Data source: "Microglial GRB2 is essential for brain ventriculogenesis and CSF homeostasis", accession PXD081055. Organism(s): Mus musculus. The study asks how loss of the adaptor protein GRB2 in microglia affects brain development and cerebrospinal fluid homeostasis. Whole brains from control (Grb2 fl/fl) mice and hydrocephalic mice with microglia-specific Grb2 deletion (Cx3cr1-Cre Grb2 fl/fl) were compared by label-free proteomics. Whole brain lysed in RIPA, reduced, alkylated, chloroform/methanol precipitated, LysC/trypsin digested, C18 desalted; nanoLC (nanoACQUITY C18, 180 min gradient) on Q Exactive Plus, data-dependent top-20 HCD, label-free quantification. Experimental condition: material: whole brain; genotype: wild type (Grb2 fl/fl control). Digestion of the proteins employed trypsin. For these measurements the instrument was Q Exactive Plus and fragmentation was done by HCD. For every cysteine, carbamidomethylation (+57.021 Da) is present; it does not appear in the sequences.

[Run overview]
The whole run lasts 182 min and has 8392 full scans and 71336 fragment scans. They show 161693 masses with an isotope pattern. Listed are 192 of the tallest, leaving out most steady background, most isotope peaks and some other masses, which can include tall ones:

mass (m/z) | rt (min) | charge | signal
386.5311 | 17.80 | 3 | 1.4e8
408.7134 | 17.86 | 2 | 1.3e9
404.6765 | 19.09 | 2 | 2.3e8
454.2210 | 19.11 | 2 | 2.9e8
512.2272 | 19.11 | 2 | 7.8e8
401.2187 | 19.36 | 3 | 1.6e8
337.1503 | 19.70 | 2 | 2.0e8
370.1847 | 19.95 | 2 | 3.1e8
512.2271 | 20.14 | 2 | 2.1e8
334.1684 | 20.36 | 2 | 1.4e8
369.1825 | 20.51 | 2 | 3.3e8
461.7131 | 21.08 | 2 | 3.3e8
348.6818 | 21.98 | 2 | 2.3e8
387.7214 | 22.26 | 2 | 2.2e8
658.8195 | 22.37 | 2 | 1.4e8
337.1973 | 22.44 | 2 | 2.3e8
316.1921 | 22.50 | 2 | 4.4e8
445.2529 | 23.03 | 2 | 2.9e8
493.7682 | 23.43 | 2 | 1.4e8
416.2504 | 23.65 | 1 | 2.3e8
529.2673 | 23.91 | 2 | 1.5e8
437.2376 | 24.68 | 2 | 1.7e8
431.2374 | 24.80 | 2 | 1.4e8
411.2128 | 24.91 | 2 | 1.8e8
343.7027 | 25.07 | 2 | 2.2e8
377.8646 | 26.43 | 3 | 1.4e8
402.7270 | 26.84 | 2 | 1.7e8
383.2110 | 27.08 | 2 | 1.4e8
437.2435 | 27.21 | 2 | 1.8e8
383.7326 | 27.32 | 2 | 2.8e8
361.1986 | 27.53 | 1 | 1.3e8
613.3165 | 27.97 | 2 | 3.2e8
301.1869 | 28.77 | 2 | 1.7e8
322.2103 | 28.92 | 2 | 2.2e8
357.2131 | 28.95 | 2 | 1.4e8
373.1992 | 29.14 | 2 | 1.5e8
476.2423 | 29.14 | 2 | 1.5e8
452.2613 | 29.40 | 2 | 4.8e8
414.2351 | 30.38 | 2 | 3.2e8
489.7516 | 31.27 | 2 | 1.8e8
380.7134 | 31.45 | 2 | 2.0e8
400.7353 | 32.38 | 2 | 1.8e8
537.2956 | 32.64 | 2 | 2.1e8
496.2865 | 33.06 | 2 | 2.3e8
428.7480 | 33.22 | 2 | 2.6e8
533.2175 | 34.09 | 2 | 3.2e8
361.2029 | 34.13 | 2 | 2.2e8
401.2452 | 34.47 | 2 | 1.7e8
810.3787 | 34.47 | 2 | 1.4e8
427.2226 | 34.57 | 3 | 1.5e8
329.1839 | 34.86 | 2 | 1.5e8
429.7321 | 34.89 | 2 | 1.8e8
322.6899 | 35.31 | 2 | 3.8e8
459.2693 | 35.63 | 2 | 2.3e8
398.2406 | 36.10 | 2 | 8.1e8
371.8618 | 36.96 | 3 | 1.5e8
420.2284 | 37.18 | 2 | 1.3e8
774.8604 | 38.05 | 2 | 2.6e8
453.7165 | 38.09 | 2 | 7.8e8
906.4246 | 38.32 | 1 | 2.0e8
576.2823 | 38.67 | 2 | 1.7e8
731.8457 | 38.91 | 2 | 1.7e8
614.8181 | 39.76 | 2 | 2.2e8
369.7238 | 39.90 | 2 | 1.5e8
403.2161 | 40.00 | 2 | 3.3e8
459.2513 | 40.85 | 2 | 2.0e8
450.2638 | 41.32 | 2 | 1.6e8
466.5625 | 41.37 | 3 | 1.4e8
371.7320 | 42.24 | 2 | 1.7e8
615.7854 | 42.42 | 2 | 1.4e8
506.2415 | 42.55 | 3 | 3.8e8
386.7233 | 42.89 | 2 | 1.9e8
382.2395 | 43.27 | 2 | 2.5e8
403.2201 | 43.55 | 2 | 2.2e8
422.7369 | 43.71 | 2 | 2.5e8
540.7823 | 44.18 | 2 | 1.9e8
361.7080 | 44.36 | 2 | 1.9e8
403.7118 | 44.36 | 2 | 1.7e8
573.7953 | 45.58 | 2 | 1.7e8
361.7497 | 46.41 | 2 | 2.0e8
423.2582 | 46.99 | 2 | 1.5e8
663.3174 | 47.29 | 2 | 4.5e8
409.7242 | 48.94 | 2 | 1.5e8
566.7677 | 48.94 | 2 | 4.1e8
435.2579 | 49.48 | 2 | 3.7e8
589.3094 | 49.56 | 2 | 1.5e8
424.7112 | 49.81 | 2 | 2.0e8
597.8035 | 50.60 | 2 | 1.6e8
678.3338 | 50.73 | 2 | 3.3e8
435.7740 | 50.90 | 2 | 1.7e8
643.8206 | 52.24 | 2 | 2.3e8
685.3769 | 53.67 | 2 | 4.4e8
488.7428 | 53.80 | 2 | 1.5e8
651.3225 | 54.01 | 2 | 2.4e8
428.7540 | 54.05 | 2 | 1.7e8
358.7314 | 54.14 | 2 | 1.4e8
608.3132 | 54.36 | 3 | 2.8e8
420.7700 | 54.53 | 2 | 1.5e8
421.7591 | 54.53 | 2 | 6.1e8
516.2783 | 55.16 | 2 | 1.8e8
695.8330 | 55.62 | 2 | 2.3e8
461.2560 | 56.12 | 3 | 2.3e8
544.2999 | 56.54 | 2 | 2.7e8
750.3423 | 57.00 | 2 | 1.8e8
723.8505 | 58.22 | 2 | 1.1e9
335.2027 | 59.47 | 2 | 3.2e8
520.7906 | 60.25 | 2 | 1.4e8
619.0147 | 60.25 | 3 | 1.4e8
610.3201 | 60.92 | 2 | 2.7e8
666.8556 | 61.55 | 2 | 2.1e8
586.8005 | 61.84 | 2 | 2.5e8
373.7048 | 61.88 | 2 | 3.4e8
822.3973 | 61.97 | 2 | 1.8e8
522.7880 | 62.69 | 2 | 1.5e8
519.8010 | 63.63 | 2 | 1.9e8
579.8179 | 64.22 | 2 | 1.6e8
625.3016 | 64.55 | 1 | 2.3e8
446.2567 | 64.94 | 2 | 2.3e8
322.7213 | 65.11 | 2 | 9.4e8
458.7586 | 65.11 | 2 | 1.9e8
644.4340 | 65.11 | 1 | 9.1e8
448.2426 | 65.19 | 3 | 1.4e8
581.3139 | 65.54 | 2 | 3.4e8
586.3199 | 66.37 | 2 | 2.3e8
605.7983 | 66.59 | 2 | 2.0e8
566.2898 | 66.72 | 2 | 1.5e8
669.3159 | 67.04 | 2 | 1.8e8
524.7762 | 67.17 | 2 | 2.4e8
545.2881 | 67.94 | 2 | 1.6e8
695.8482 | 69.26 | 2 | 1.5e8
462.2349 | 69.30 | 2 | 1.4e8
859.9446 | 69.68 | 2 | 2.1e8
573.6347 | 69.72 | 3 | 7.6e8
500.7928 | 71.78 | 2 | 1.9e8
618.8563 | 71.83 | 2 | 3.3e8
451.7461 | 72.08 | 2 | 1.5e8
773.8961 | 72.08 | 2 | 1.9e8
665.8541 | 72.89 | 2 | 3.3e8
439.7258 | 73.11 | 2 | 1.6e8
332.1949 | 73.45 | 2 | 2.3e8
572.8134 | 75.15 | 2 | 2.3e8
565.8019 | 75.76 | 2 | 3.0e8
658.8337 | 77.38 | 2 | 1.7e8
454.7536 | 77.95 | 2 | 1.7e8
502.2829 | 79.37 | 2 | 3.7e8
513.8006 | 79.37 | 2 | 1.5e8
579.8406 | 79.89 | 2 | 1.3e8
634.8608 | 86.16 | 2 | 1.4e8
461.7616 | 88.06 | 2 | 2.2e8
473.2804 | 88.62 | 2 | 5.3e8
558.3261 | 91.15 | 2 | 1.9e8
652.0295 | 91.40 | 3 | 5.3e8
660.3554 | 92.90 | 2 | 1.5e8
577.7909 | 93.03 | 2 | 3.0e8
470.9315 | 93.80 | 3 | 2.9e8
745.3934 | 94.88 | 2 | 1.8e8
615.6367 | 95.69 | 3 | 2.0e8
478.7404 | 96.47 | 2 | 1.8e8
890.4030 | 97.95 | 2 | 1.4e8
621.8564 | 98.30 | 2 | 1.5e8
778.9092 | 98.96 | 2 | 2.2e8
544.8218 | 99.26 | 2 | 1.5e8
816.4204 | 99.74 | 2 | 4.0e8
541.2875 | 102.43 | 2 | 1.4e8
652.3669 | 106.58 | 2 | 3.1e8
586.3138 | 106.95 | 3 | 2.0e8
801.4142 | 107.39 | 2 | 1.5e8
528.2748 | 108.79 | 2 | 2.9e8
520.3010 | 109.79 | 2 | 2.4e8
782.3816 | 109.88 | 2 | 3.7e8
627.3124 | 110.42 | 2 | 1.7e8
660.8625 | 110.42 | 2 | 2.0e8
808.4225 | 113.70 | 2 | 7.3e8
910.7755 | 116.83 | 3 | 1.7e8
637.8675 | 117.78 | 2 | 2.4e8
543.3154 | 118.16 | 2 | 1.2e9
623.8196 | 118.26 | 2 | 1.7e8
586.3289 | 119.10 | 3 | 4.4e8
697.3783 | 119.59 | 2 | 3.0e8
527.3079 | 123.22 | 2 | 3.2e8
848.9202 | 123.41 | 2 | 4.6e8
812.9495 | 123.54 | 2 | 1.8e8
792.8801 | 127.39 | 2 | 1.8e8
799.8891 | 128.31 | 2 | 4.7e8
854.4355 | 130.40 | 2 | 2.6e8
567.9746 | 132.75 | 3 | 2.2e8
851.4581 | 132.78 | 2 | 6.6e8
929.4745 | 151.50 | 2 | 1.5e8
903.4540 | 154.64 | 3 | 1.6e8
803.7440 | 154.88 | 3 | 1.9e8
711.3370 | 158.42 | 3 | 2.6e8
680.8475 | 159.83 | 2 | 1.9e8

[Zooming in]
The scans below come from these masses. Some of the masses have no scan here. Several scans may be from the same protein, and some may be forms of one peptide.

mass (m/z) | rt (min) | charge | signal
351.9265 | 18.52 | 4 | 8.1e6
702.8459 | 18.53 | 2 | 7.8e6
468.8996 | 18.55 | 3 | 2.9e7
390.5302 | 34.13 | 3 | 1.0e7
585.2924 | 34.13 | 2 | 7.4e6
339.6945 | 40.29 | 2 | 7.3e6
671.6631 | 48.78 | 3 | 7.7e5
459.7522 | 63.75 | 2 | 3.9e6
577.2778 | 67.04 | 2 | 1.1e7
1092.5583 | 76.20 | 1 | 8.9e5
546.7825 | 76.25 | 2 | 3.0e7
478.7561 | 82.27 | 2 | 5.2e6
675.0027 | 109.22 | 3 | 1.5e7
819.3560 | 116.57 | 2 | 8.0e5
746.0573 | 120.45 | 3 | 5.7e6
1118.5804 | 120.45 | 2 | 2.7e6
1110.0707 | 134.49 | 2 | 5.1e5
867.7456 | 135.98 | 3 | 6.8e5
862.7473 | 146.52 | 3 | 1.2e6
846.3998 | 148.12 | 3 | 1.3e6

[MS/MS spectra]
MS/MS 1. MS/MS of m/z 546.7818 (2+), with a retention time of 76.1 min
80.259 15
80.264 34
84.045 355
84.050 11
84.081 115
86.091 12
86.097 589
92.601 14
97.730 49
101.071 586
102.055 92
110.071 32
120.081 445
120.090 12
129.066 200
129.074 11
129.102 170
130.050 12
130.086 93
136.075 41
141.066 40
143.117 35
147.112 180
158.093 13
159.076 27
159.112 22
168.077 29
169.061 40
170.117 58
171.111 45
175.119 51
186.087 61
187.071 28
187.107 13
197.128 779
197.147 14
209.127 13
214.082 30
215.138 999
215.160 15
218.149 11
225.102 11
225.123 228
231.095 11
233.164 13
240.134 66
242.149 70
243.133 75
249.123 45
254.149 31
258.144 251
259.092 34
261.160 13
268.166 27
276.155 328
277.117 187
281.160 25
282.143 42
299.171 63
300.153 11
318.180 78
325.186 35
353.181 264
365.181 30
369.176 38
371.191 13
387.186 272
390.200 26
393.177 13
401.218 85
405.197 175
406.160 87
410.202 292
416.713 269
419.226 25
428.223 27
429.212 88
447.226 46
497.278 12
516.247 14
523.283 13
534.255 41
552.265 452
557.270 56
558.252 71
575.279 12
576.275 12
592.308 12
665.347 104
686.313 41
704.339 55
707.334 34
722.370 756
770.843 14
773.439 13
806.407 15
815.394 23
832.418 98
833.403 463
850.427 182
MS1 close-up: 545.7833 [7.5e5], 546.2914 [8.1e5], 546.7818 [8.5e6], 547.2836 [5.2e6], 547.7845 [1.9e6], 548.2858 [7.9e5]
Possible identities:
1. EIQGLFEEK (prob. 0.99)
Source protein: Microtubule-associated protein 2 (Map2, P20357)
Peak assignments:
| m/z | ion |
|---|---|
| 84.045 | E-H2O immonium |
| 84.081 | K-NH3 immonium |
| 86.097 | L/I immonium |
| 101.071 | Q immonium |
| 102.055 | a1 |
| 120.081 | F immonium |
| 129.102 | y1-H2O |
| 130.086 | y1-NH3 |
| 143.117 | int. GL-CO |
| 147.112 | y1 |
| 158.093 | int. QG-CO |
| 171.111 | int. GL |
| 186.087 | int. QG |
| 215.138 | a2 |
| 225.123 | b2-H2O |
| 231.095 | int. EE-CO |
| 233.164 | int. LF-CO |
| 242.149 | int. IQ |
| 243.133 | b2 |
| 249.123 | int. FE-CO |
| 258.144 | y2-H2O |
| 259.092 | int. EE |
| 261.160 | int. LF |
| 276.155 | y2 |
| 277.117 | int. FE |
| 299.171 | int. IQG |
| 318.180 | int. GLF |
| 353.181 | b3-H2O |
| 371.191 | b3 |
| 387.186 | y3-H2O |
| 390.200 | int. LFE |
| 405.197 | y3 |
| 406.160 | int. FEE |
| 410.202 | b4-H2O |
| 416.713 | y7-H2O 2+ |
| 447.226 | int. GLFE |
| 523.283 | b5-H2O |
| 534.255 | y4-H2O |
| 552.265 | y4 |
| 665.347 | y5 |
| 722.370 | y6 |
| 832.418 | y7-H2O |
| 833.403 | y7-NH3 |
| 850.427 | y7 |

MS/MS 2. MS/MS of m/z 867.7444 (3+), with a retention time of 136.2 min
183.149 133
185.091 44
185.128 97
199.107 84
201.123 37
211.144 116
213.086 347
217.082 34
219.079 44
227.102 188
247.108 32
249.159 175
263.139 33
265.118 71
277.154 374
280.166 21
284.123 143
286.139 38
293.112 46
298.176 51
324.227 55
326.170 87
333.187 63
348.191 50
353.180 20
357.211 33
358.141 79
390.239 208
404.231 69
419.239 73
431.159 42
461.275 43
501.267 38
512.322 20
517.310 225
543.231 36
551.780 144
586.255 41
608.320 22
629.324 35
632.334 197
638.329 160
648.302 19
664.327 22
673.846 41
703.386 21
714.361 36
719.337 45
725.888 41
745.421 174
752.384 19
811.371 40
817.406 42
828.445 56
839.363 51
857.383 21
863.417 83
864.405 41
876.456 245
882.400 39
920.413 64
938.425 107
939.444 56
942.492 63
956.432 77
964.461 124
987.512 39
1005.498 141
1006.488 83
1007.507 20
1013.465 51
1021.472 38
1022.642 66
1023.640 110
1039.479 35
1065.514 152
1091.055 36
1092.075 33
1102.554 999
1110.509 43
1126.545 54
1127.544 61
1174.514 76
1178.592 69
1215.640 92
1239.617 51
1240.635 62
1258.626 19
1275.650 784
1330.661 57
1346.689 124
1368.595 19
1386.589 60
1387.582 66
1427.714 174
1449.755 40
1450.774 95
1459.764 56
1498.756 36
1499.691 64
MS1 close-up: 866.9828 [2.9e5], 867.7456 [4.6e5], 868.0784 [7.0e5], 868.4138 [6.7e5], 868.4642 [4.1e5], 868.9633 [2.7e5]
Possible identities:
1. EYYKN(deam)GTVM(ox)APDLPEMLDLAGTR (prob. 0.95)
Source protein: Microtubule-associated protein 2 (Map2, P20357)
Peak assignments:
| m/z | ion |
|---|---|
| 265.118 | a2 |
| 284.123 | b4-NH3 2+ |
| 293.112 | b2 |
| 326.170 | int. PDL |
| 333.187 | y3 |
| 358.141 | int. PEM |
| 404.231 | y4 |
| 431.159 | int. M(ox)APD |
| 517.310 | y5 |
| 543.231 | b9-H2O 2+ |
| 551.780 | y10 2+ |
| 586.255 | int. PEMLD |
| 608.320 | y11 2+ |
| 632.334 | y6 |
| 714.361 | y13 2+ |
| 745.421 | y7 |
| 839.363 | b7-H2O |
| 864.405 | y16-NH3 2+ |
| 876.456 | y8 |
| 938.425 | b8-H2O |
| 956.432 | b8 |
| 1005.498 | y9 |
| 1102.554 | y10 |
| 1110.509 | b10-CH4SO |
| 1174.514 | b10 |
| 1215.640 | y11 |
| 1330.661 | y12 |
| 1368.595 | b12-H2O |
| 1386.589 | b12 |
| 1387.582 | b12 13C |
| 1427.714 | y13 |
| 1498.756 | y14 |
| 1499.691 | b13 |

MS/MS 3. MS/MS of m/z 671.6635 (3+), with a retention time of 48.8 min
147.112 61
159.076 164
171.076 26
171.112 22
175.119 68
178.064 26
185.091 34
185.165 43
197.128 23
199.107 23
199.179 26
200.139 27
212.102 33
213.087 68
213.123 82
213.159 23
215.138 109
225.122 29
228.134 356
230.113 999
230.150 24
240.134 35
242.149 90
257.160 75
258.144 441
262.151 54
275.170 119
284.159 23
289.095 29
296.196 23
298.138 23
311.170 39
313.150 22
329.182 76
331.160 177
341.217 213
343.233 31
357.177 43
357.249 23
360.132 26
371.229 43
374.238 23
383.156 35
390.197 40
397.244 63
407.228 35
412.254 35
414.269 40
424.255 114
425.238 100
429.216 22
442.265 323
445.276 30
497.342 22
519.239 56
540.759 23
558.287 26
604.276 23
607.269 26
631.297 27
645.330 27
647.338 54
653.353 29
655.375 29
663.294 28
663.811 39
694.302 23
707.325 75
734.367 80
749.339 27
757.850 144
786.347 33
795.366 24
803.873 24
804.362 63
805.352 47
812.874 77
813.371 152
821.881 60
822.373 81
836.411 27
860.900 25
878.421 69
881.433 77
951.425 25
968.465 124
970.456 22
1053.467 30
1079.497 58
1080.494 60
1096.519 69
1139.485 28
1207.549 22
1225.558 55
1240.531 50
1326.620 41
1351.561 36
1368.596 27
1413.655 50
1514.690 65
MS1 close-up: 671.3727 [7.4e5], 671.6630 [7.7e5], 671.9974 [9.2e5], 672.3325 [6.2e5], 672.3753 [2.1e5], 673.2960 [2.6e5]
Possible identities:
1. TGVIQTSTEQSFSKEDQK (prob. 0.99)
Source protein: Microtubule-associated protein 2 (Map2, P20357)
Peak assignments:
| m/z | ion |
|---|---|
| 147.112 | y1 |
| 159.076 | b2 |
| 230.150 | a3 |
| 240.134 | b3-H2O |
| 257.160 | y2-H2O |
| 258.144 | b3 |
| 275.170 | y2 |
| 341.217 | int. VIQ |
| 343.233 | a4 |
| 371.229 | b4 |
| 390.197 | y3 |
| 442.265 | int. VIQT |
| 519.239 | y4 |
| 604.276 | y10-H2O 2+ |
| 647.338 | y5 |
| 663.811 | y11 2+ |
| 707.325 | y12 2+ |
| 734.367 | y6 |
| 749.339 | y13-NH3 2+ |
| 757.850 | y13 2+ |
| 812.874 | y14-H2O 2+ |
| 813.371 | y14-NH3 2+ |
| 821.881 | y14 2+ |
| 860.900 | b16-H2O 2+ |
| 878.421 | y15 2+ |
| 881.433 | y7 |
| 968.465 | y8 |
| 1079.497 | y9-NH3 |
| 1080.494 | y9-NH3 13C |
| 1096.519 | y9 |
| 1207.549 | y10-H2O |
| 1225.558 | y10 |
| 1326.620 | y11 |
| 1413.655 | y12 |
| 1514.690 | y13 |

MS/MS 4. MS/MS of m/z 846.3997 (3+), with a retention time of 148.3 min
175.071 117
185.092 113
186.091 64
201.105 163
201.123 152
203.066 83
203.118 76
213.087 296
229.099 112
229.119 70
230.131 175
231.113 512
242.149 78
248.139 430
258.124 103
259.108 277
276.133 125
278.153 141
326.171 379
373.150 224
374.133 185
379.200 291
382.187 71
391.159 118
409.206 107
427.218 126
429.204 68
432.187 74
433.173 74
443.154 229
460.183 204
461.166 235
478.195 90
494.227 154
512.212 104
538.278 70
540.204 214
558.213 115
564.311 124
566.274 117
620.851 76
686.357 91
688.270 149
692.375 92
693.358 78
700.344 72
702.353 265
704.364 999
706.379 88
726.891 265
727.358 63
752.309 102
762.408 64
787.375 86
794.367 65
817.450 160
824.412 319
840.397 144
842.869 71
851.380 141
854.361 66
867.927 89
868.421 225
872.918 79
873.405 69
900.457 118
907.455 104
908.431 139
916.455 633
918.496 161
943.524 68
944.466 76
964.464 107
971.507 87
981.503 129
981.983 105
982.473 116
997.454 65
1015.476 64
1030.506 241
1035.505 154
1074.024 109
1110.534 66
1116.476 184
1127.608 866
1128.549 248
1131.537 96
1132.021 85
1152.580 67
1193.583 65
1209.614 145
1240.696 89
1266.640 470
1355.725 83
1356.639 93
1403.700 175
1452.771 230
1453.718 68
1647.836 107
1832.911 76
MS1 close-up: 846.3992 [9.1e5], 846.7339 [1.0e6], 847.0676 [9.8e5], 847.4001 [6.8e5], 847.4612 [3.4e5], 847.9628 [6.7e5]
Possible identities:
1. QFDSPMPSPFHGGSFTLPLDTMK (prob. 0.99)
Source protein: Microtubule-associated protein 2 (Map2, P20357)
Peak assignments:
| m/z | ion |
|---|---|
| 175.071 | int. DS-CO |
| 185.092 | int. SP |
| 201.105 | int. PM-CO |
| 201.123 | int. LD-CO |
| 203.066 | int. DS |
| 229.099 | int. PM |
| 229.119 | int. LD |
| 248.139 | a2 |
| 258.124 | b2-H2O |
| 259.108 | b2-NH3 |
| 276.133 | b2 |
| 278.153 | y2 |
| 326.171 | int. PLD |
| 373.150 | b3-H2O |
| 374.133 | b3-NH3 |
| 379.200 | y3 |
| 382.187 | int. PFH |
| 391.159 | b3 |
| 427.218 | int. PLDT |
| 460.183 | b4-H2O |
| 461.166 | b4-NH3 |
| 478.195 | b4 |
| 494.227 | y4 |
| 558.213 | b5-NH3 |
| 566.274 | int. PSPFH |
| 686.357 | y6-H2O |
| 688.270 | b6-H2O |
| 693.358 | y13-H2O 2+ |
| 702.353 | y13 2+ |
| 704.364 | y6 |
| 817.450 | y7 |
| 824.412 | y15 2+ |
| 840.397 | prec-H2O 3+ |
| 867.927 | y16 2+ |
| 907.455 | y17-H2O 2+ |
| 916.455 | y17 2+ |
| 918.496 | y8 |
| 981.983 | y18 2+ |
| 1030.506 | y19 2+ |
| 1074.024 | y20 2+ |
| 1116.476 | b10-H2O |
| 1131.537 | y21 2+ |
| 1152.580 | y10 |
| 1209.614 | y11 |
| 1266.640 | y12 |
| 1403.700 | y13 |
| 1647.836 | y15 |

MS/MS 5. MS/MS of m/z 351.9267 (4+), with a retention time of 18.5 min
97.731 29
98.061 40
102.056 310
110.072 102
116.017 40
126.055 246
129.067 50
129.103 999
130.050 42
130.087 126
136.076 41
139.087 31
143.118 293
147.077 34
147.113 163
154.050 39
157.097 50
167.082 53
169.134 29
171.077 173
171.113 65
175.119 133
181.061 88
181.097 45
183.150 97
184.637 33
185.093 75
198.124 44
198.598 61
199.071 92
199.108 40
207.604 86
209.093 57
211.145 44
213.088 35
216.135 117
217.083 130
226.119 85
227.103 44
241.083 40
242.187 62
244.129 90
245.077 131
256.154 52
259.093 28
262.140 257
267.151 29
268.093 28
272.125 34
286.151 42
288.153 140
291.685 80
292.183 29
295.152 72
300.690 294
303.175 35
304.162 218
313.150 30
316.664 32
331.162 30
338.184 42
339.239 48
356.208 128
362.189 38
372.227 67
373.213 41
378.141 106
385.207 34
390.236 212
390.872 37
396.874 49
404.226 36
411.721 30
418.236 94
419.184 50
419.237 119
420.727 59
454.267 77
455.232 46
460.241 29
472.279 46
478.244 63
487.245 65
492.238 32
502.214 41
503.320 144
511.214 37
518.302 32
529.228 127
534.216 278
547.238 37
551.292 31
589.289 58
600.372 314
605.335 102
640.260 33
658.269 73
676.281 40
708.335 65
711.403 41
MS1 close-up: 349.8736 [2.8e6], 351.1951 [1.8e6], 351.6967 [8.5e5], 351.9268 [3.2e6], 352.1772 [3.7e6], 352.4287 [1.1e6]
Possible identities:
1. ESSKDEEPLKDK (prob. 0.99)
Source protein: Microtubule-associated protein 2 (Map2, P20357)
Peak assignments:
| m/z | ion |
|---|---|
| 102.056 | a1 |
| 129.103 | y1-H2O |
| 130.087 | y1-NH3 |
| 147.113 | y1 |
| 199.071 | b2-H2O |
| 207.604 | b4-H2O 2+ |
| 217.083 | b2 |
| 244.129 | y2-H2O |
| 262.140 | y2 |
| 291.685 | y5-H2O 2+ |
| 300.690 | y5 2+ |
| 313.150 | int. SKD-H2O |
| 331.162 | int. SKD |
| 339.239 | int. PLK |
| 356.208 | y6-H2O 2+ |
| 372.227 | y3-H2O |
| 373.213 | y3-NH3 |
| 390.236 | y3 |
| 396.874 | y10 3+ |
| 420.727 | y7-H2O 2+ |
| 454.267 | int. PLKD |
| 478.244 | y8-H2O 2+ |
| 487.245 | y8 2+ |
| 502.214 | int. KDEE |
| 503.320 | y4 |
| 529.228 | b5-H2O |
| 547.238 | b5 |
| 551.292 | y9 2+ |
| 600.372 | y5 |
| 658.269 | b6-H2O |
| 676.281 | b6 |
| 711.403 | y6-H2O |

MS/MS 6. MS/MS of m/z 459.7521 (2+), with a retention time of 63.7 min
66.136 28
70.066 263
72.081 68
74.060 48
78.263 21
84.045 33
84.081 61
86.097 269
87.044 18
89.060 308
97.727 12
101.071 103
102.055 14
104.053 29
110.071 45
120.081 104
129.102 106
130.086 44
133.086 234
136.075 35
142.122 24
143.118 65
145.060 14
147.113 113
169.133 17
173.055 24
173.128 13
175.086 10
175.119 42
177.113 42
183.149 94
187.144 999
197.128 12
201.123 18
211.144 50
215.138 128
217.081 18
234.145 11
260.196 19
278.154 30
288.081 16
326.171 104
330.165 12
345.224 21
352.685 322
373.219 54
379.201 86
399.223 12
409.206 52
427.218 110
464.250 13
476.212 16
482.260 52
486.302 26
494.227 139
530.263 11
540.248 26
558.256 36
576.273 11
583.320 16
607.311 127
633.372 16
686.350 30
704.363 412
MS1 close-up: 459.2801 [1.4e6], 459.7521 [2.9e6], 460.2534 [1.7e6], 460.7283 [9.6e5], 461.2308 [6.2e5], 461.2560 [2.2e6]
Against scan 4, the neutral mass is about 1618.69 Da lighter. Recurring here: scan 4's y2, y3, y4 and y6.
Possible identities:
1. TLPLDTMK (prob. 0.99)
Source protein: Microtubule-associated protein 2 (Map2, P20357)
Peak assignments:
| m/z | ion |
|---|---|
| 70.066 | P immonium |
| 74.060 | a1 |
| 84.081 | K-NH3 immonium |
| 86.097 | L/I immonium |
| 104.053 | M immonium |
| 129.102 | y1-H2O |
| 130.086 | y1-NH3 |
| 147.113 | y1 |
| 183.149 | int. LP-CO |
| 187.144 | a2 |
| 197.128 | b2-H2O |
| 211.144 | int. LP |
| 215.138 | b2 |
| 217.081 | int. DT |
| 278.154 | y2 |
| 326.171 | int. PLD |
| 330.165 | int. LDT |
| 352.685 | y6 2+ |
| 379.201 | y3 |
| 427.218 | int. PLDT |
| 476.212 | y4-H2O |
| 494.227 | y4 |
| 558.256 | int. PLDTM |
| 607.311 | y5 |
| 686.350 | y6-H2O |
| 704.363 | y6 |

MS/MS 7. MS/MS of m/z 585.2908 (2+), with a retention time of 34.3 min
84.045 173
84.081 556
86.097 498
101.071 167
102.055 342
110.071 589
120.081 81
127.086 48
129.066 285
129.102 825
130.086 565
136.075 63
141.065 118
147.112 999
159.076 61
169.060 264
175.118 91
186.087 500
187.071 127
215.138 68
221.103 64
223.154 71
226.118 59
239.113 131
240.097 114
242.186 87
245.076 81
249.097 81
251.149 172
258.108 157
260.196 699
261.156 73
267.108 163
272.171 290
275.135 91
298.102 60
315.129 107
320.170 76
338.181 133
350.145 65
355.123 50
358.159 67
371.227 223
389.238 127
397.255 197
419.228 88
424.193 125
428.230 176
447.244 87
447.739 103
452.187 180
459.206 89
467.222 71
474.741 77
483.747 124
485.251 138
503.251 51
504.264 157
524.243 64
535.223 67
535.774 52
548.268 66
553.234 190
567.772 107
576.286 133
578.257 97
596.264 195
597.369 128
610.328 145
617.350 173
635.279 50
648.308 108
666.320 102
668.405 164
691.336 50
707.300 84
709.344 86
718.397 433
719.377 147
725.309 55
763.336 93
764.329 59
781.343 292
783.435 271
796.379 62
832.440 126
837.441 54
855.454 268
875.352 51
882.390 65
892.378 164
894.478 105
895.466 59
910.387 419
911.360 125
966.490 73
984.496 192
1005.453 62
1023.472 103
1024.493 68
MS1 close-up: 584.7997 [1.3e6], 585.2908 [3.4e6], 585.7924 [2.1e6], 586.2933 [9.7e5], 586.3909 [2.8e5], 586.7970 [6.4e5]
Possible identities:
1. GQEHTIDELK (prob. 0.99)
Source protein: Microtubule-associated protein 2 (Map2, P20357)
Peak assignments:
| m/z | ion |
|---|---|
| 84.045 | E-H2O immonium |
| 84.081 | K-NH3 immonium |
| 86.097 | L/I immonium |
| 101.071 | Q immonium |
| 102.055 | E immonium |
| 110.071 | H immonium |
| 129.102 | y1-H2O |
| 130.086 | y1-NH3 |
| 147.112 | y1 |
| 169.060 | b2-NH3 |
| 186.087 | b2 |
| 215.138 | int. TI |
| 221.103 | int. HT-H2O |
| 239.113 | int. HT |
| 242.186 | y2-H2O |
| 245.076 | int. DE |
| 249.097 | int. EH-H2O |
| 260.196 | y2 |
| 267.108 | int. EH |
| 298.102 | b3-NH3 |
| 315.129 | b3 |
| 358.159 | int. IDE |
| 371.227 | y3-H2O |
| 389.238 | y3 |
| 419.228 | y7-H2O 2+ |
| 424.193 | a4 |
| 428.230 | y7 2+ |
| 452.187 | b4 |
| 459.206 | int. TIDE |
| 467.222 | int. HTID |
| 483.747 | y8-H2O 2+ |
| 504.264 | y4 |
| 535.223 | b5-H2O |
| 548.268 | y9-NH3 2+ |
| 553.234 | b5 |
| 576.286 | prec-H2O 2+ |
| 617.350 | y5 |
| 648.308 | b6-H2O |
| 666.320 | b6 |
| 718.397 | y6 |
| 763.336 | b7-H2O |
| 781.343 | b7 |
| 837.441 | y7-H2O |
| 855.454 | y7 |
| 882.390 | a8 |
| 892.378 | b8-H2O |
| 910.387 | b8 |
| 966.490 | y8-H2O |
| 984.496 | y8 |
| 1005.453 | b9-H2O |
| 1023.472 | b9 |
Another precursor seems to contribute: AGEQDASIHLK, 2+, precursor 584.80. Ions: b2 129.066, b3 258.108, y3 397.255, y5 597.369, y6 668.405, y7 783.435

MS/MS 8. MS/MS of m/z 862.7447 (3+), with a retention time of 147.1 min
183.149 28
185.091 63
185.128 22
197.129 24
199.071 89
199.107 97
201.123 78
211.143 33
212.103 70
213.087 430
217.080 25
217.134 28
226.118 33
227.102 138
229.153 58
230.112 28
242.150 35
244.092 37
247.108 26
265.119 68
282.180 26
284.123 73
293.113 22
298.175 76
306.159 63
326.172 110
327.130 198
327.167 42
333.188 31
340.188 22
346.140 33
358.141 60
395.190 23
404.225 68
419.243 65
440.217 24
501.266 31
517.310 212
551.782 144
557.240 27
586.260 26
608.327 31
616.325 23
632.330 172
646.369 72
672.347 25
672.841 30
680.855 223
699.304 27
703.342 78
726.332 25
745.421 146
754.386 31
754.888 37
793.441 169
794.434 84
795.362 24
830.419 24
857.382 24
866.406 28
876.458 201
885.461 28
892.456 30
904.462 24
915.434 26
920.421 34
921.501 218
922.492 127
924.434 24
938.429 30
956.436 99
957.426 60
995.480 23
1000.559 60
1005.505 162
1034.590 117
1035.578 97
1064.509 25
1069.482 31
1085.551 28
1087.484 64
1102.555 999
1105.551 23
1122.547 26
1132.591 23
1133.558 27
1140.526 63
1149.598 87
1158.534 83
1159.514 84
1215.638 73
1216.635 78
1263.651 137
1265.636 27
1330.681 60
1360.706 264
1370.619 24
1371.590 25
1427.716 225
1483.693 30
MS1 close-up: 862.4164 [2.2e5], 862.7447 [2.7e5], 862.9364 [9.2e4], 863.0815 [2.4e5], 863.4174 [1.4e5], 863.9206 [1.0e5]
Possible identities:
1. EYYKN(deam)GTVMAPDLPEMLDLAGTR at M+1 (prob. 0.90)
Source protein: Microtubule-associated protein 2 (Map2, P20357)
Peak assignments:
| m/z | ion |
|---|---|
| 183.149 | int. LP-CO |
| 185.091 | int. PD-CO |
| 185.128 | int. LA |
| 199.107 | int. PE-CO |
| 201.123 | int. TV |
| 211.143 | int. LP |
| 212.103 | int. AGT-H2O |
| 213.087 | int. PD |
| 227.102 | int. PE |
| 230.112 | int. AGT |
| 242.150 | int. LAG |
| 265.119 | a2 |
| 284.123 | b4-NH3 2+ |
| 293.113 | b2 |
| 326.172 | int. PDL |
| 333.188 | y3 |
| 340.188 | int. LPE |
| 358.141 | int. PEM |
| 404.225 | y4 |
| 517.310 | y5 |
| 551.782 | y10 2+ |
| 608.327 | y11 2+ |
| 632.330 | y6 |
| 699.304 | b5 |
| 745.421 | y7 |
| 857.382 | b7 |
| 876.458 | y8 |
| 938.429 | b8-H2O |
| 956.436 | b8 |
| 1005.505 | y9 |
| 1069.482 | b9-H2O |
| 1085.551 | y10-NH3 |
| 1087.484 | b9 |
| 1102.555 | y10 |
| 1140.526 | b10-H2O |
| 1158.534 | b10 |
| 1215.638 | y11 |
| 1216.635 | y11 13C |
| 1330.681 | y12 |
| 1370.619 | b12 |
| 1427.716 | y13 |
| 1483.693 | b13 |

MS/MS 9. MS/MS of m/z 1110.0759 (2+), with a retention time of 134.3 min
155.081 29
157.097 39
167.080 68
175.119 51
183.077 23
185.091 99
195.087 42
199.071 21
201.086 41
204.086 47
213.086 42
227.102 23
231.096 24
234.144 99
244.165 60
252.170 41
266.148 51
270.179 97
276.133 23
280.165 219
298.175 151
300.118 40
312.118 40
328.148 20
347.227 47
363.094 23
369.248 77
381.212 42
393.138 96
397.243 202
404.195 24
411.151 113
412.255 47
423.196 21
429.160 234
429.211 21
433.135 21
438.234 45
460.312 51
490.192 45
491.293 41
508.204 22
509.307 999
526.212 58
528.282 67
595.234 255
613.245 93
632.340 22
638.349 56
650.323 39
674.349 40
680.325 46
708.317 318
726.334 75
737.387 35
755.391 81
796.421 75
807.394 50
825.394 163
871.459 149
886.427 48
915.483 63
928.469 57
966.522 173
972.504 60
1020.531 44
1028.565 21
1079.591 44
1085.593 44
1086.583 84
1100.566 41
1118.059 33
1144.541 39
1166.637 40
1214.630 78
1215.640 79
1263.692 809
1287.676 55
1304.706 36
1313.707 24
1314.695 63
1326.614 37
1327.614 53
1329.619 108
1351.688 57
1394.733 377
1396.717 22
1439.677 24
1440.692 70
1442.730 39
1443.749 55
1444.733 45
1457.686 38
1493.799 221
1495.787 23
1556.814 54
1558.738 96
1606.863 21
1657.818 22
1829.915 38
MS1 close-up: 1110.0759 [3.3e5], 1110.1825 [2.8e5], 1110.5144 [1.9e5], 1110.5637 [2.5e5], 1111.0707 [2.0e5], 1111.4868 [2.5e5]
Possible identities:
1. (pyro)-QSTEPSIVMPSIGLSAEPPAPK (prob. 0.90)
Source protein: Microtubule-associated protein 2 (Map2, P20357)
Peak assignments:
| m/z | ion |
|---|---|
| 157.097 | int. PS-CO |
| 167.080 | int. PS-H2O |
| 183.077 | int. AE-H2O |
| 185.091 | int. PS |
| 199.071 | b2 |
| 201.086 | int. AE |
| 213.086 | int. TE-H2O |
| 227.102 | int. EP |
| 231.096 | int. TE |
| 244.165 | y2 |
| 266.148 | int. PPA |
| 298.175 | y3-NH3 |
| 300.118 | b3 |
| 328.148 | int. TEP |
| 397.243 | int. PSIV |
| 411.151 | b4-H2O |
| 412.255 | y4 |
| 429.160 | b4 |
| 508.204 | b5-H2O |
| 509.307 | y5 |
| 526.212 | b5 |
| 528.282 | int. PSIVM |
| 595.234 | b6-H2O |
| 613.245 | b6 |
| 638.349 | y6 |
| 708.317 | b7-H2O |
| 726.334 | b7 |
| 796.421 | y8 |
| 807.394 | b8-H2O |
| 825.394 | b8 |
| 966.522 | y10 |
| 1166.637 | y12 |
| 1263.692 | y13 |
| 1394.733 | y14 |
| 1493.799 | y15 |

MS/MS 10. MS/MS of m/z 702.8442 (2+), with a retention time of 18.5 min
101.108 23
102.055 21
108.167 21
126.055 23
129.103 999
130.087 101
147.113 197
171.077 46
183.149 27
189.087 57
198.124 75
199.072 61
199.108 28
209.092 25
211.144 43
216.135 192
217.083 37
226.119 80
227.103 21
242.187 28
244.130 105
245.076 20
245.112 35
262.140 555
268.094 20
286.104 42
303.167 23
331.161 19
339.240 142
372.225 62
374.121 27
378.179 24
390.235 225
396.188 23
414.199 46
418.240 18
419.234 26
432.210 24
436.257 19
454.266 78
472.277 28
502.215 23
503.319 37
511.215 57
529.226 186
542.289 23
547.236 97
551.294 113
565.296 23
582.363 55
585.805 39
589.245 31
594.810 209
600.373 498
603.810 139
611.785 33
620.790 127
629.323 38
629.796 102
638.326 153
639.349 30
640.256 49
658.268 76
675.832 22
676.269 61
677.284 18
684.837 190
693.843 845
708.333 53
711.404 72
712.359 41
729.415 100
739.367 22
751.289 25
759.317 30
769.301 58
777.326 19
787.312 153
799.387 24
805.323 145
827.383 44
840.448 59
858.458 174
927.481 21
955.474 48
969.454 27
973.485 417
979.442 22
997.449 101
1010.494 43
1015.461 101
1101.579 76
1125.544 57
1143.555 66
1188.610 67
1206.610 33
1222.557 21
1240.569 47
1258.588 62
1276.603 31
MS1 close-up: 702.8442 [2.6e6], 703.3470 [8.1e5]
Same neutral mass as scan 5, at another charge and at about the same time. Recurring here: scan 5's b2, b5, y1, y2, y3, y4, y5 and y9 2+.
Possible identities:
1. ESSKDEEPLKDK (prob. 0.99)
Source protein: Microtubule-associated protein 2 (Map2, P20357)
Peak assignments:
| m/z | ion |
|---|---|
| 101.108 | K immonium |
| 102.055 | a1 |
| 129.103 | y1-H2O |
| 130.087 | y1-NH3 |
| 147.113 | y1 |
| 183.149 | int. PL-CO |
| 189.087 | a2 |
| 198.124 | int. SK-H2O |
| 199.072 | b2-H2O |
| 199.108 | int. EP-CO |
| 209.092 | int. EP-H2O |
| 211.144 | int. PL |
| 216.135 | int. SK |
| 217.083 | b2 |
| 227.103 | int. EP |
| 242.187 | int. LK |
| 244.130 | y2-H2O |
| 245.076 | int. DE |
| 245.112 | y2-NH3 |
| 262.140 | y2 |
| 286.104 | b3-H2O |
| 303.167 | int. SSK |
| 331.161 | int. SKD |
| 339.240 | int. PLK |
| 372.225 | y3-H2O |
| 374.121 | int. DEE |
| 390.235 | y3 |
| 414.199 | b4-H2O |
| 432.210 | b4 |
| 454.266 | int. PLKD |
| 502.215 | int. KDEE |
| 503.319 | y4 |
| 529.226 | b5-H2O |
| 542.289 | y9-H2O 2+ |
| 547.236 | b5 |
| 551.294 | y9 2+ |
| 582.363 | y5-H2O |
| 585.805 | y10-H2O 2+ |
| 594.810 | y10 2+ |
| 600.373 | y5 |
| 620.790 | b11-H2O 2+ |
| 629.323 | y11-H2O 2+ |
| 629.796 | b11 2+ |
| 638.326 | y11 2+ |
| 658.268 | b6-H2O |
| 693.843 | prec-H2O 2+ |
| 711.404 | y6-H2O |
| 729.415 | y6 |
| 777.326 | a7 |
| 787.312 | b7-H2O |
| 805.323 | b7 |
| 840.448 | y7-H2O |
| 858.458 | y7 |
| 955.474 | y8-H2O |
| 973.485 | y8 |
| 997.449 | b9-H2O |
| 1015.461 | b9 |
| 1101.579 | y9 |
| 1125.544 | b10-H2O |
| 1143.555 | b10 |
| 1188.610 | y10 |
| 1240.569 | b11-H2O |
| 1258.588 | b11 |

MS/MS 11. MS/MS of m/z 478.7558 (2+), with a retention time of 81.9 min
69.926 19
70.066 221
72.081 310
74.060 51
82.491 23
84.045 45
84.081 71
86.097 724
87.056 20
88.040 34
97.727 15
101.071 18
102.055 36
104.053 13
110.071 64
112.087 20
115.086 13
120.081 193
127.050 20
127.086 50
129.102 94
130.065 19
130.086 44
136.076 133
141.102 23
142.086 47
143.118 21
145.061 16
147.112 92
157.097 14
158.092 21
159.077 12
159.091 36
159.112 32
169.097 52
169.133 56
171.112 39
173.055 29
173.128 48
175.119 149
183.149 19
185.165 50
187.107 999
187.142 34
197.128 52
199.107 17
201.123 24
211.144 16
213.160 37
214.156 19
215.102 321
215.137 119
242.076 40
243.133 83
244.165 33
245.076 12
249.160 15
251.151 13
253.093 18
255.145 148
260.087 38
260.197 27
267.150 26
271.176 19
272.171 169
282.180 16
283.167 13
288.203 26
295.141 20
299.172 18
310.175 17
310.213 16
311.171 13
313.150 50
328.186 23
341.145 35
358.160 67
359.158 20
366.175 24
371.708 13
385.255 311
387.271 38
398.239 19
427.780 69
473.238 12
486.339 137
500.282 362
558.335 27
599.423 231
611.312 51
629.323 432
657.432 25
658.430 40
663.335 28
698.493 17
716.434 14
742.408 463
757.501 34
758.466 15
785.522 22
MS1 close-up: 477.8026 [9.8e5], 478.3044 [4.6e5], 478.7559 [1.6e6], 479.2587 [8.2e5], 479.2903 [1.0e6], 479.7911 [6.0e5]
Possible identities:
1. DVLEDIPR (prob. 0.99)
Source protein: Microtubule-associated protein 2 (Map2, P20357)
Peak assignments:
| m/z | ion |
|---|---|
| 70.066 | P immonium |
| 72.081 | V immonium |
| 84.045 | E-H2O immonium |
| 86.097 | L/I immonium |
| 88.040 | a1 |
| 102.055 | E immonium |
| 112.087 | R-NH3 immonium |
| 158.092 | y1-NH3 |
| 175.119 | y1 |
| 183.149 | int. IP-CO |
| 185.165 | int. VL-CO |
| 187.107 | a2 |
| 211.144 | int. IP |
| 213.160 | int. VL |
| 215.102 | b2 |
| 215.137 | int. LE-CO |
| 243.133 | int. LE |
| 245.076 | int. ED |
| 255.145 | y2-NH3 |
| 272.171 | y2 |
| 310.175 | b3-H2O |
| 328.186 | b3 |
| 358.160 | int. LED |
| 371.708 | y6 2+ |
| 385.255 | y3 |
| 500.282 | y4 |
| 611.312 | y5-H2O |
| 629.323 | y5 |
| 742.408 | y6 |

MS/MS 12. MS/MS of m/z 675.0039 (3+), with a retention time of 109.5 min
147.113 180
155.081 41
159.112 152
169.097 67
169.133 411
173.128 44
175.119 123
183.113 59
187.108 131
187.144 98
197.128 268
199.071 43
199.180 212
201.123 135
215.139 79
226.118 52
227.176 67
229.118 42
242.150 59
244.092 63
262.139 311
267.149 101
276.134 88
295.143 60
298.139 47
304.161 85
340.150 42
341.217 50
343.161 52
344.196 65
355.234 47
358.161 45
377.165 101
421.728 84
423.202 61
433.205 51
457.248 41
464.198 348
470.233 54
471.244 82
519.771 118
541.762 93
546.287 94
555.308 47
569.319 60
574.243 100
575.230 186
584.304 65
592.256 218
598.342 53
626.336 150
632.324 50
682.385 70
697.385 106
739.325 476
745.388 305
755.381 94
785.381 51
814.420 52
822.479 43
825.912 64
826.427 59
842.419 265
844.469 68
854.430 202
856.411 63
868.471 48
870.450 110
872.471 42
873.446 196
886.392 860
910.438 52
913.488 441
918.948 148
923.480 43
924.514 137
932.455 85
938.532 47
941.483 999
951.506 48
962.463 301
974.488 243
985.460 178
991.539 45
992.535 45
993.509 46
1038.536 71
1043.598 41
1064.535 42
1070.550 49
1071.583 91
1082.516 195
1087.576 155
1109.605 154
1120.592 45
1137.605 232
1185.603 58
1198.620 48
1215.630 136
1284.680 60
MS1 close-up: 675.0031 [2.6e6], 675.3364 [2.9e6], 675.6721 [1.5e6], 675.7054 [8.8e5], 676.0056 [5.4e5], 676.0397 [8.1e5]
Possible identities:
1. VSEGPRPFAPVFFQSDDK (prob. 0.99)
Source protein: Microtubule-associated protein 2 (Map2, P20357)
Peak assignments:
| m/z | ion |
|---|---|
| 147.113 | y1 |
| 155.081 | int. GP |
| 159.112 | a2 |
| 169.097 | b2-H2O |
| 169.133 | int. PV-CO |
| 187.108 | b2 |
| 197.128 | int. PV |
| 262.139 | y2 |
| 267.149 | int. FF-CO |
| 276.134 | int. FQ |
| 295.143 | int. FF |
| 298.139 | b3-H2O |
| 344.196 | int. PVF |
| 377.165 | y3 |
| 423.202 | int. FFQ |
| 464.198 | y4 |
| 471.244 | b9 2+ |
| 519.771 | b10 2+ |
| 541.762 | y9 2+ |
| 569.319 | int. PRPFA |
| 574.243 | y5-H2O |
| 575.230 | y5-NH3 |
| 592.256 | y5 |
| 739.325 | y6 |
| 825.912 | y14 2+ |
| 854.430 | y15 2+ |
| 870.450 | b8 |
| 886.392 | y7 |
| 910.438 | y16-NH3 2+ |
| 913.488 | a9 |
| 918.948 | y16 2+ |
| 923.480 | b9-H2O |
| 941.483 | b9 |
| 962.463 | y17 2+ |
| 985.460 | y8 |
| 1038.536 | b10 |
| 1082.516 | y9 |
| 1109.605 | a11 |
| 1137.605 | b11 |
| 1284.680 | b12 |

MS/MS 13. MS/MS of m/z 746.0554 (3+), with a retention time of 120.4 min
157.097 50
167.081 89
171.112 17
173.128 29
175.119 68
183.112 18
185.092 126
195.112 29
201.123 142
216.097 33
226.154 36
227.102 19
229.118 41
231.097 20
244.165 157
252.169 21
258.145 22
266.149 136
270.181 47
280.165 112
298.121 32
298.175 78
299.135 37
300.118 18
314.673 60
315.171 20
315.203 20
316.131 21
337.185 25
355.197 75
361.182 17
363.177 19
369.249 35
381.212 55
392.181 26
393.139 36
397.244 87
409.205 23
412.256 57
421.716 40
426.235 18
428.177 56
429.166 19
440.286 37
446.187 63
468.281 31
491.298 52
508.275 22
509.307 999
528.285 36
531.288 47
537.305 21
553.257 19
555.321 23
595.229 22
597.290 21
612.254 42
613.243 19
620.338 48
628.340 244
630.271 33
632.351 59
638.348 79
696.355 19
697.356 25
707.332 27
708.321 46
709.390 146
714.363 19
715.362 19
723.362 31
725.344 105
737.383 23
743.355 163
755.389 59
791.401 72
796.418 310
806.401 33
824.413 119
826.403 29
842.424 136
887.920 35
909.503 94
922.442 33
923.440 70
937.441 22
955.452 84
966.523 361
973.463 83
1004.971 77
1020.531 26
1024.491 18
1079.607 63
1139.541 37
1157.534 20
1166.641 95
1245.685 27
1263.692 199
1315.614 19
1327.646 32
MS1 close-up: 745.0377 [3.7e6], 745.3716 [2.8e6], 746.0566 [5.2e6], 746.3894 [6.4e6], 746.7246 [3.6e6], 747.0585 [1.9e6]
Against scan 9, this peptide measures about 17.01 Da heavier. Recurring here: that scan's y2, y4, y5, y6, y8, y10, y12 and y13. Shifted by that mass: that scan's b7 to 743.355.
Possible identities:
1. QSTEPSIVMPSIGLSAEPPAPK (prob. 0.99)
Source protein: Microtubule-associated protein 2 (Map2, P20357)
Peak assignments:
| m/z | ion |
|---|---|
| 157.097 | int. PS-CO |
| 167.081 | int. PS-H2O |
| 171.112 | int. IG |
| 173.128 | int. SI-CO |
| 183.112 | int. SI-H2O |
| 185.092 | int. PS |
| 195.112 | int. PP |
| 201.123 | int. SI |
| 216.097 | b2 |
| 226.154 | y2-H2O |
| 227.102 | int. EP |
| 231.097 | int. TE |
| 244.165 | y2 |
| 258.145 | int. SIG |
| 266.149 | int. PPA |
| 298.121 | int. MPS-H2O |
| 298.175 | y3-NH3 |
| 299.135 | b3-H2O |
| 300.118 | b3-NH3 |
| 315.203 | y3 |
| 316.131 | int. MPS |
| 355.197 | y7 2+ |
| 397.244 | int. PSIV |
| 412.256 | y4 |
| 428.177 | b4-H2O |
| 446.187 | b4 |
| 468.281 | int. PSIGL |
| 509.307 | y5 |
| 528.285 | int. PSIVM |
| 613.243 | b6-NH3 |
| 620.338 | y6-H2O |
| 630.271 | b6 |
| 632.351 | y13 2+ |
| 638.348 | y6 |
| 709.390 | y7 |
| 715.362 | a7 |
| 725.344 | b7-H2O |
| 743.355 | b7 |
| 796.418 | y8 |
| 824.413 | b8-H2O |
| 842.424 | b8 |
| 909.503 | y9 |
| 955.452 | b9-H2O |
| 966.523 | y10 |
| 973.463 | b9 |
| 1079.607 | y11 |
| 1139.541 | b11-H2O |
| 1166.641 | y12 |
| 1245.685 | y13-H2O |
| 1263.692 | y13 |
| 1327.646 | b13 |

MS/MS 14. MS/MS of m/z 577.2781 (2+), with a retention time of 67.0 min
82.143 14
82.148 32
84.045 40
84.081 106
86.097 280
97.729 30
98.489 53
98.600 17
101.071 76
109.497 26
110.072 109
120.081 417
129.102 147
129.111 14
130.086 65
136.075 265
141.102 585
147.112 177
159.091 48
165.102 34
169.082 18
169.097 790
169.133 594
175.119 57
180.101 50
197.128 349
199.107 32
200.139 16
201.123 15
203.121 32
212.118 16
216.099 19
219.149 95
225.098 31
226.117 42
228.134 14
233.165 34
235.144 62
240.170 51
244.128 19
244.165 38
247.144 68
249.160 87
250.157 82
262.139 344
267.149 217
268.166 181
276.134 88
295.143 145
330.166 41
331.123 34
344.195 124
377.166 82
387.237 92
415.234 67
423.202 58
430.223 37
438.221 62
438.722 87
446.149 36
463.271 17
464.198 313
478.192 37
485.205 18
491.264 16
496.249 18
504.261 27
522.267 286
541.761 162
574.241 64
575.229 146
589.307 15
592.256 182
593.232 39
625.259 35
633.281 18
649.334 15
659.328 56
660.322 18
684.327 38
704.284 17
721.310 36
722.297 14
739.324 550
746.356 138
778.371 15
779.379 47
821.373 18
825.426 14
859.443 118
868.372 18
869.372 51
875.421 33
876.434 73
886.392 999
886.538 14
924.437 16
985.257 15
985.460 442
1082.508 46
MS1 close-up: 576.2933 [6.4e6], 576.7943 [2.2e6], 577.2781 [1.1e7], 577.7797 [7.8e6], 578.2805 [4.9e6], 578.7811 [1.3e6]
Against scan 12, this peptide measures about 869.45 Da lighter. The peaks in common include scan 12's y3, y4, y5, y6, y7, y8, y9 and y9 2+. Moved by the same mass: that scan's b12 to 415.234 (b4 here).
Possible identities:
1. APVFFQSDDK (prob. 0.99)
Source protein: Microtubule-associated protein 2 (Map2, P20357)
Peak assignments:
| m/z | ion |
|---|---|
| 84.045 | Q-NH3 immonium |
| 84.081 | K-NH3 immonium |
| 101.071 | Q immonium |
| 120.081 | F immonium |
| 129.102 | y1-H2O |
| 130.086 | y1-NH3 |
| 141.102 | a2 |
| 147.112 | y1 |
| 169.097 | b2 |
| 169.133 | int. PV-CO |
| 197.128 | int. PV |
| 216.099 | int. QS |
| 219.149 | int. VF-CO |
| 240.170 | a3 |
| 244.128 | y2-H2O |
| 247.144 | int. VF |
| 250.157 | b3-H2O |
| 262.139 | y2 |
| 267.149 | int. FF-CO |
| 268.166 | b3 |
| 276.134 | int. FQ |
| 295.143 | int. FF |
| 331.123 | int. QSD |
| 344.195 | int. PVF |
| 377.166 | y3 |
| 387.237 | a4 |
| 415.234 | b4 |
| 423.202 | int. FFQ |
| 446.149 | int. QSDD |
| 464.198 | y4 |
| 478.192 | int. FQSD |
| 491.264 | int. PVFF |
| 522.267 | int. VFFQ |
| 541.761 | y9 2+ |
| 574.241 | y5-H2O |
| 575.229 | y5-NH3 |
| 592.256 | y5 |
| 721.310 | y6-H2O |
| 722.297 | y6-NH3 |
| 739.324 | y6 |
| 869.372 | y7-NH3 |
| 886.392 | y7 |
| 985.460 | y8 |
| 1082.508 | y9 |

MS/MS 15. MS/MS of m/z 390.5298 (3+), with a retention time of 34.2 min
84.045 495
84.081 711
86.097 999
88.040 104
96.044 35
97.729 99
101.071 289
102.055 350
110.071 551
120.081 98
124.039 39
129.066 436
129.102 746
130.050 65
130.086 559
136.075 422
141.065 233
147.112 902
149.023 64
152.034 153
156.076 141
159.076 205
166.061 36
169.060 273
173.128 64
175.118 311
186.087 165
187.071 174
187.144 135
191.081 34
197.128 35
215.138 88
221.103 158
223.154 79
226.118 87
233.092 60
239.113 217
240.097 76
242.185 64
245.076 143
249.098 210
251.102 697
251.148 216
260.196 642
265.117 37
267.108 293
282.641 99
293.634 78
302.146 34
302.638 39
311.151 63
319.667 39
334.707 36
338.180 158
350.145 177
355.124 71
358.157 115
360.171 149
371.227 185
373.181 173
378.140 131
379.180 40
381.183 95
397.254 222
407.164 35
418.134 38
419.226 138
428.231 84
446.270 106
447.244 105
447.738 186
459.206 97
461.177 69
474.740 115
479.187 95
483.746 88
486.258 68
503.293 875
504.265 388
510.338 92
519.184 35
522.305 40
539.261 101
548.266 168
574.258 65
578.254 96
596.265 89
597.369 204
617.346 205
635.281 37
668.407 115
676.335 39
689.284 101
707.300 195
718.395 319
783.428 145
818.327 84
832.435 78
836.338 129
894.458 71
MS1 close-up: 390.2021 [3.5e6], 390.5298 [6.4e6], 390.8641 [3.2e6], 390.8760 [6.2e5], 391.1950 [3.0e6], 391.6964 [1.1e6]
The same neutral mass as scan 7, at another charge and at about the same time. Shared peaks include scan 7's b2, y1, y2, y4, y5, y6 and y7 2+.
Possible identities:
1. GQEHTIDELK (prob. 0.99)
Source protein: Microtubule-associated protein 2 (Map2, P20357)
Peak assignments:
| m/z | ion |
|---|---|
| 84.045 | E-H2O immonium |
| 84.081 | K-NH3 immonium |
| 86.097 | L/I immonium |
| 88.040 | D immonium |
| 101.071 | Q immonium |
| 102.055 | E immonium |
| 110.071 | H immonium |
| 129.102 | y1-H2O |
| 130.086 | y1-NH3 |
| 147.112 | y1 |
| 169.060 | b2-NH3 |
| 186.087 | b2 |
| 242.185 | y2-H2O |
| 260.196 | y2 |
| 358.157 | int. IDE |
| 371.227 | y3-H2O |
| 419.226 | y7-H2O 2+ |
| 428.231 | y7 2+ |
| 459.206 | int. TIDE |
| 483.746 | y8-H2O 2+ |
| 486.258 | y4-H2O |
| 504.265 | y4 |
| 548.266 | y9-NH3 2+ |
| 617.346 | y5 |
| 718.395 | y6 |
Another precursor seems to contribute: AGEQDASIHLK, 3+, precursor 390.20. Ions: b2 129.066, y3 397.254, y4 510.338, y5 597.369, y6 668.407, y7 783.428

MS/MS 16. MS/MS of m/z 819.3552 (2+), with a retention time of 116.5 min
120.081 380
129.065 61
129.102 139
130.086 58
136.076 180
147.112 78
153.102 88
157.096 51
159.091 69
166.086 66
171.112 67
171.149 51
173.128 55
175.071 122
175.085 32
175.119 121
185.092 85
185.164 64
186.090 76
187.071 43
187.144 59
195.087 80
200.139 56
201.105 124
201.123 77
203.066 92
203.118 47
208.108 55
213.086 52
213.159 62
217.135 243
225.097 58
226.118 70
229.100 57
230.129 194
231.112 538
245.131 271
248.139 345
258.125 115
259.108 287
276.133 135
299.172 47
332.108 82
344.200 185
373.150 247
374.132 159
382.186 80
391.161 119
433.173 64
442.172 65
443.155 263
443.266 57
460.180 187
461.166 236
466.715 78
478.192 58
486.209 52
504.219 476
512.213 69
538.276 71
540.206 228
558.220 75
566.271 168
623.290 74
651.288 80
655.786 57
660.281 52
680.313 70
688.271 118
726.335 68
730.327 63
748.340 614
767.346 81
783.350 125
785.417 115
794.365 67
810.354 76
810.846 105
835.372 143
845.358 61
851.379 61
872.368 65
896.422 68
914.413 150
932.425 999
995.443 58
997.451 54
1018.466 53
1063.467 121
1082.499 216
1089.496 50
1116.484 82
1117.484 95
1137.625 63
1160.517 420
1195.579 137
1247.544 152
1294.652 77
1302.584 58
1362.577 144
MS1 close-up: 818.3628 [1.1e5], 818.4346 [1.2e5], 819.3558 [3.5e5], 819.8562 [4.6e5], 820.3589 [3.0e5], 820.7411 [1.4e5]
Relative to scan 4, the neutral mass is about 899.48 Da lighter. Recurring here: that scan's b2, b3 and b4. Shifted by that mass, divided by the ion's charge: that scan's y13 to 504.219 (y5 here), y15 to 748.340 (y7 here), y17 2+ to 466.715 (y9 2+ here).
Possible identities:
1. QFDSPMPSPFHGGSF (prob. 0.99)
Source protein: Microtubule-associated protein 2 (Map2, P20357)
Peak assignments:
| m/z | ion |
|---|---|
| 120.081 | F immonium |
| 157.096 | int. SP-CO |
| 166.086 | y1 |
| 175.071 | int. DS-CO |
| 185.092 | int. SP |
| 195.087 | int. HG |
| 201.105 | int. PM-CO |
| 203.066 | int. DS |
| 229.100 | int. PM |
| 248.139 | a2 |
| 258.125 | b2-H2O |
| 259.108 | b2-NH3 |
| 276.133 | b2 |
| 373.150 | b3-H2O |
| 374.132 | b3-NH3 |
| 382.186 | int. PFH |
| 391.161 | b3 |
| 460.180 | b4-H2O |
| 461.166 | b4-NH3 |
| 466.715 | y9 2+ |
| 478.192 | b4 |
| 486.209 | y5-H2O |
| 504.219 | y5 |
| 558.220 | b5-NH3 |
| 566.271 | int. PSPFH |
| 623.290 | int. PSPFHG |
| 651.288 | y6 |
| 655.786 | b12-H2O 2+ |
| 688.271 | b6-H2O |
| 730.327 | y7-H2O |
| 748.340 | y7 |
| 810.354 | prec-H2O 2+ |
| 810.846 | prec-NH3 2+ |
| 835.372 | y8 |
| 914.413 | y9-H2O |
| 932.425 | y9 |
| 1063.467 | y10 |
| 1116.484 | b10-H2O |
| 1117.484 | b10-H2O 13C |
| 1160.517 | y11 |
| 1247.544 | y12 |
| 1362.577 | y13 |

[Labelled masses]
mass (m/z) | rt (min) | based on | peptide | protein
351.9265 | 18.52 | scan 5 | ESSKDEEPLKDK | Map2
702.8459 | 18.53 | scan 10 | ESSKDEEPLKDK | Map2
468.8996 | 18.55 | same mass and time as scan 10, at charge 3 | ESSKDEEPLKDK | Map2
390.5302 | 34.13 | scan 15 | GQEHTIDELK | Map2
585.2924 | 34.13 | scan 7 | GQEHTIDELK | Map2
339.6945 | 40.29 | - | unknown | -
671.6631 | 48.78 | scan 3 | TGVIQTSTEQSFSKEDQK | Map2
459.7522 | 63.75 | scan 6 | TLPLDTMK | Map2
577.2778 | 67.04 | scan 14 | APVFFQSDDK | Map2
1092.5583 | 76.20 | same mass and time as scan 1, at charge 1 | EIQGLFEEK | Map2
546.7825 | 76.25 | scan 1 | EIQGLFEEK | Map2
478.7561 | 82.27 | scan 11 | DVLEDIPR | Map2
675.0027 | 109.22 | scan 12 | VSEGPRPFAPVFFQSDDK | Map2
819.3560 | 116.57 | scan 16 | QFDSPMPSPFHGGSF | Map2
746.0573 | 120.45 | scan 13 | QSTEPSIVMPSIGLSAEPPAPK | Map2
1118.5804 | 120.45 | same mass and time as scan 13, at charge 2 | QSTEPSIVMPSIGLSAEPPAPK | Map2
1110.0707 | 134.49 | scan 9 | (pyro)-QSTEPSIVMPSIGLSAEPPAPK | Map2
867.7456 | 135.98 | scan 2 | EYYKN(deam)GTVM(ox)APDLPEMLDLAGTR | Map2
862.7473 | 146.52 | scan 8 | EYYKN(deam)GTVMAPDLPEMLDLAGTR at M+1 | Map2
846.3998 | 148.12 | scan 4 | QFDSPMPSPFHGGSFTLPLDTMK | Map2

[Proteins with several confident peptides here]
- Scans 1, 2, 3, 4, 5, 6, 7, 8, 9, 10, 11, 12, 13, 14, 15 and 16: 12 peptides of Microtubule-associated protein 2 (Map2, P20357). These scans cover residues 237-258, 294-301, 306-328, 332-349, 363-374, 466-493, 530-538 and 796-818 of its 1828 residues.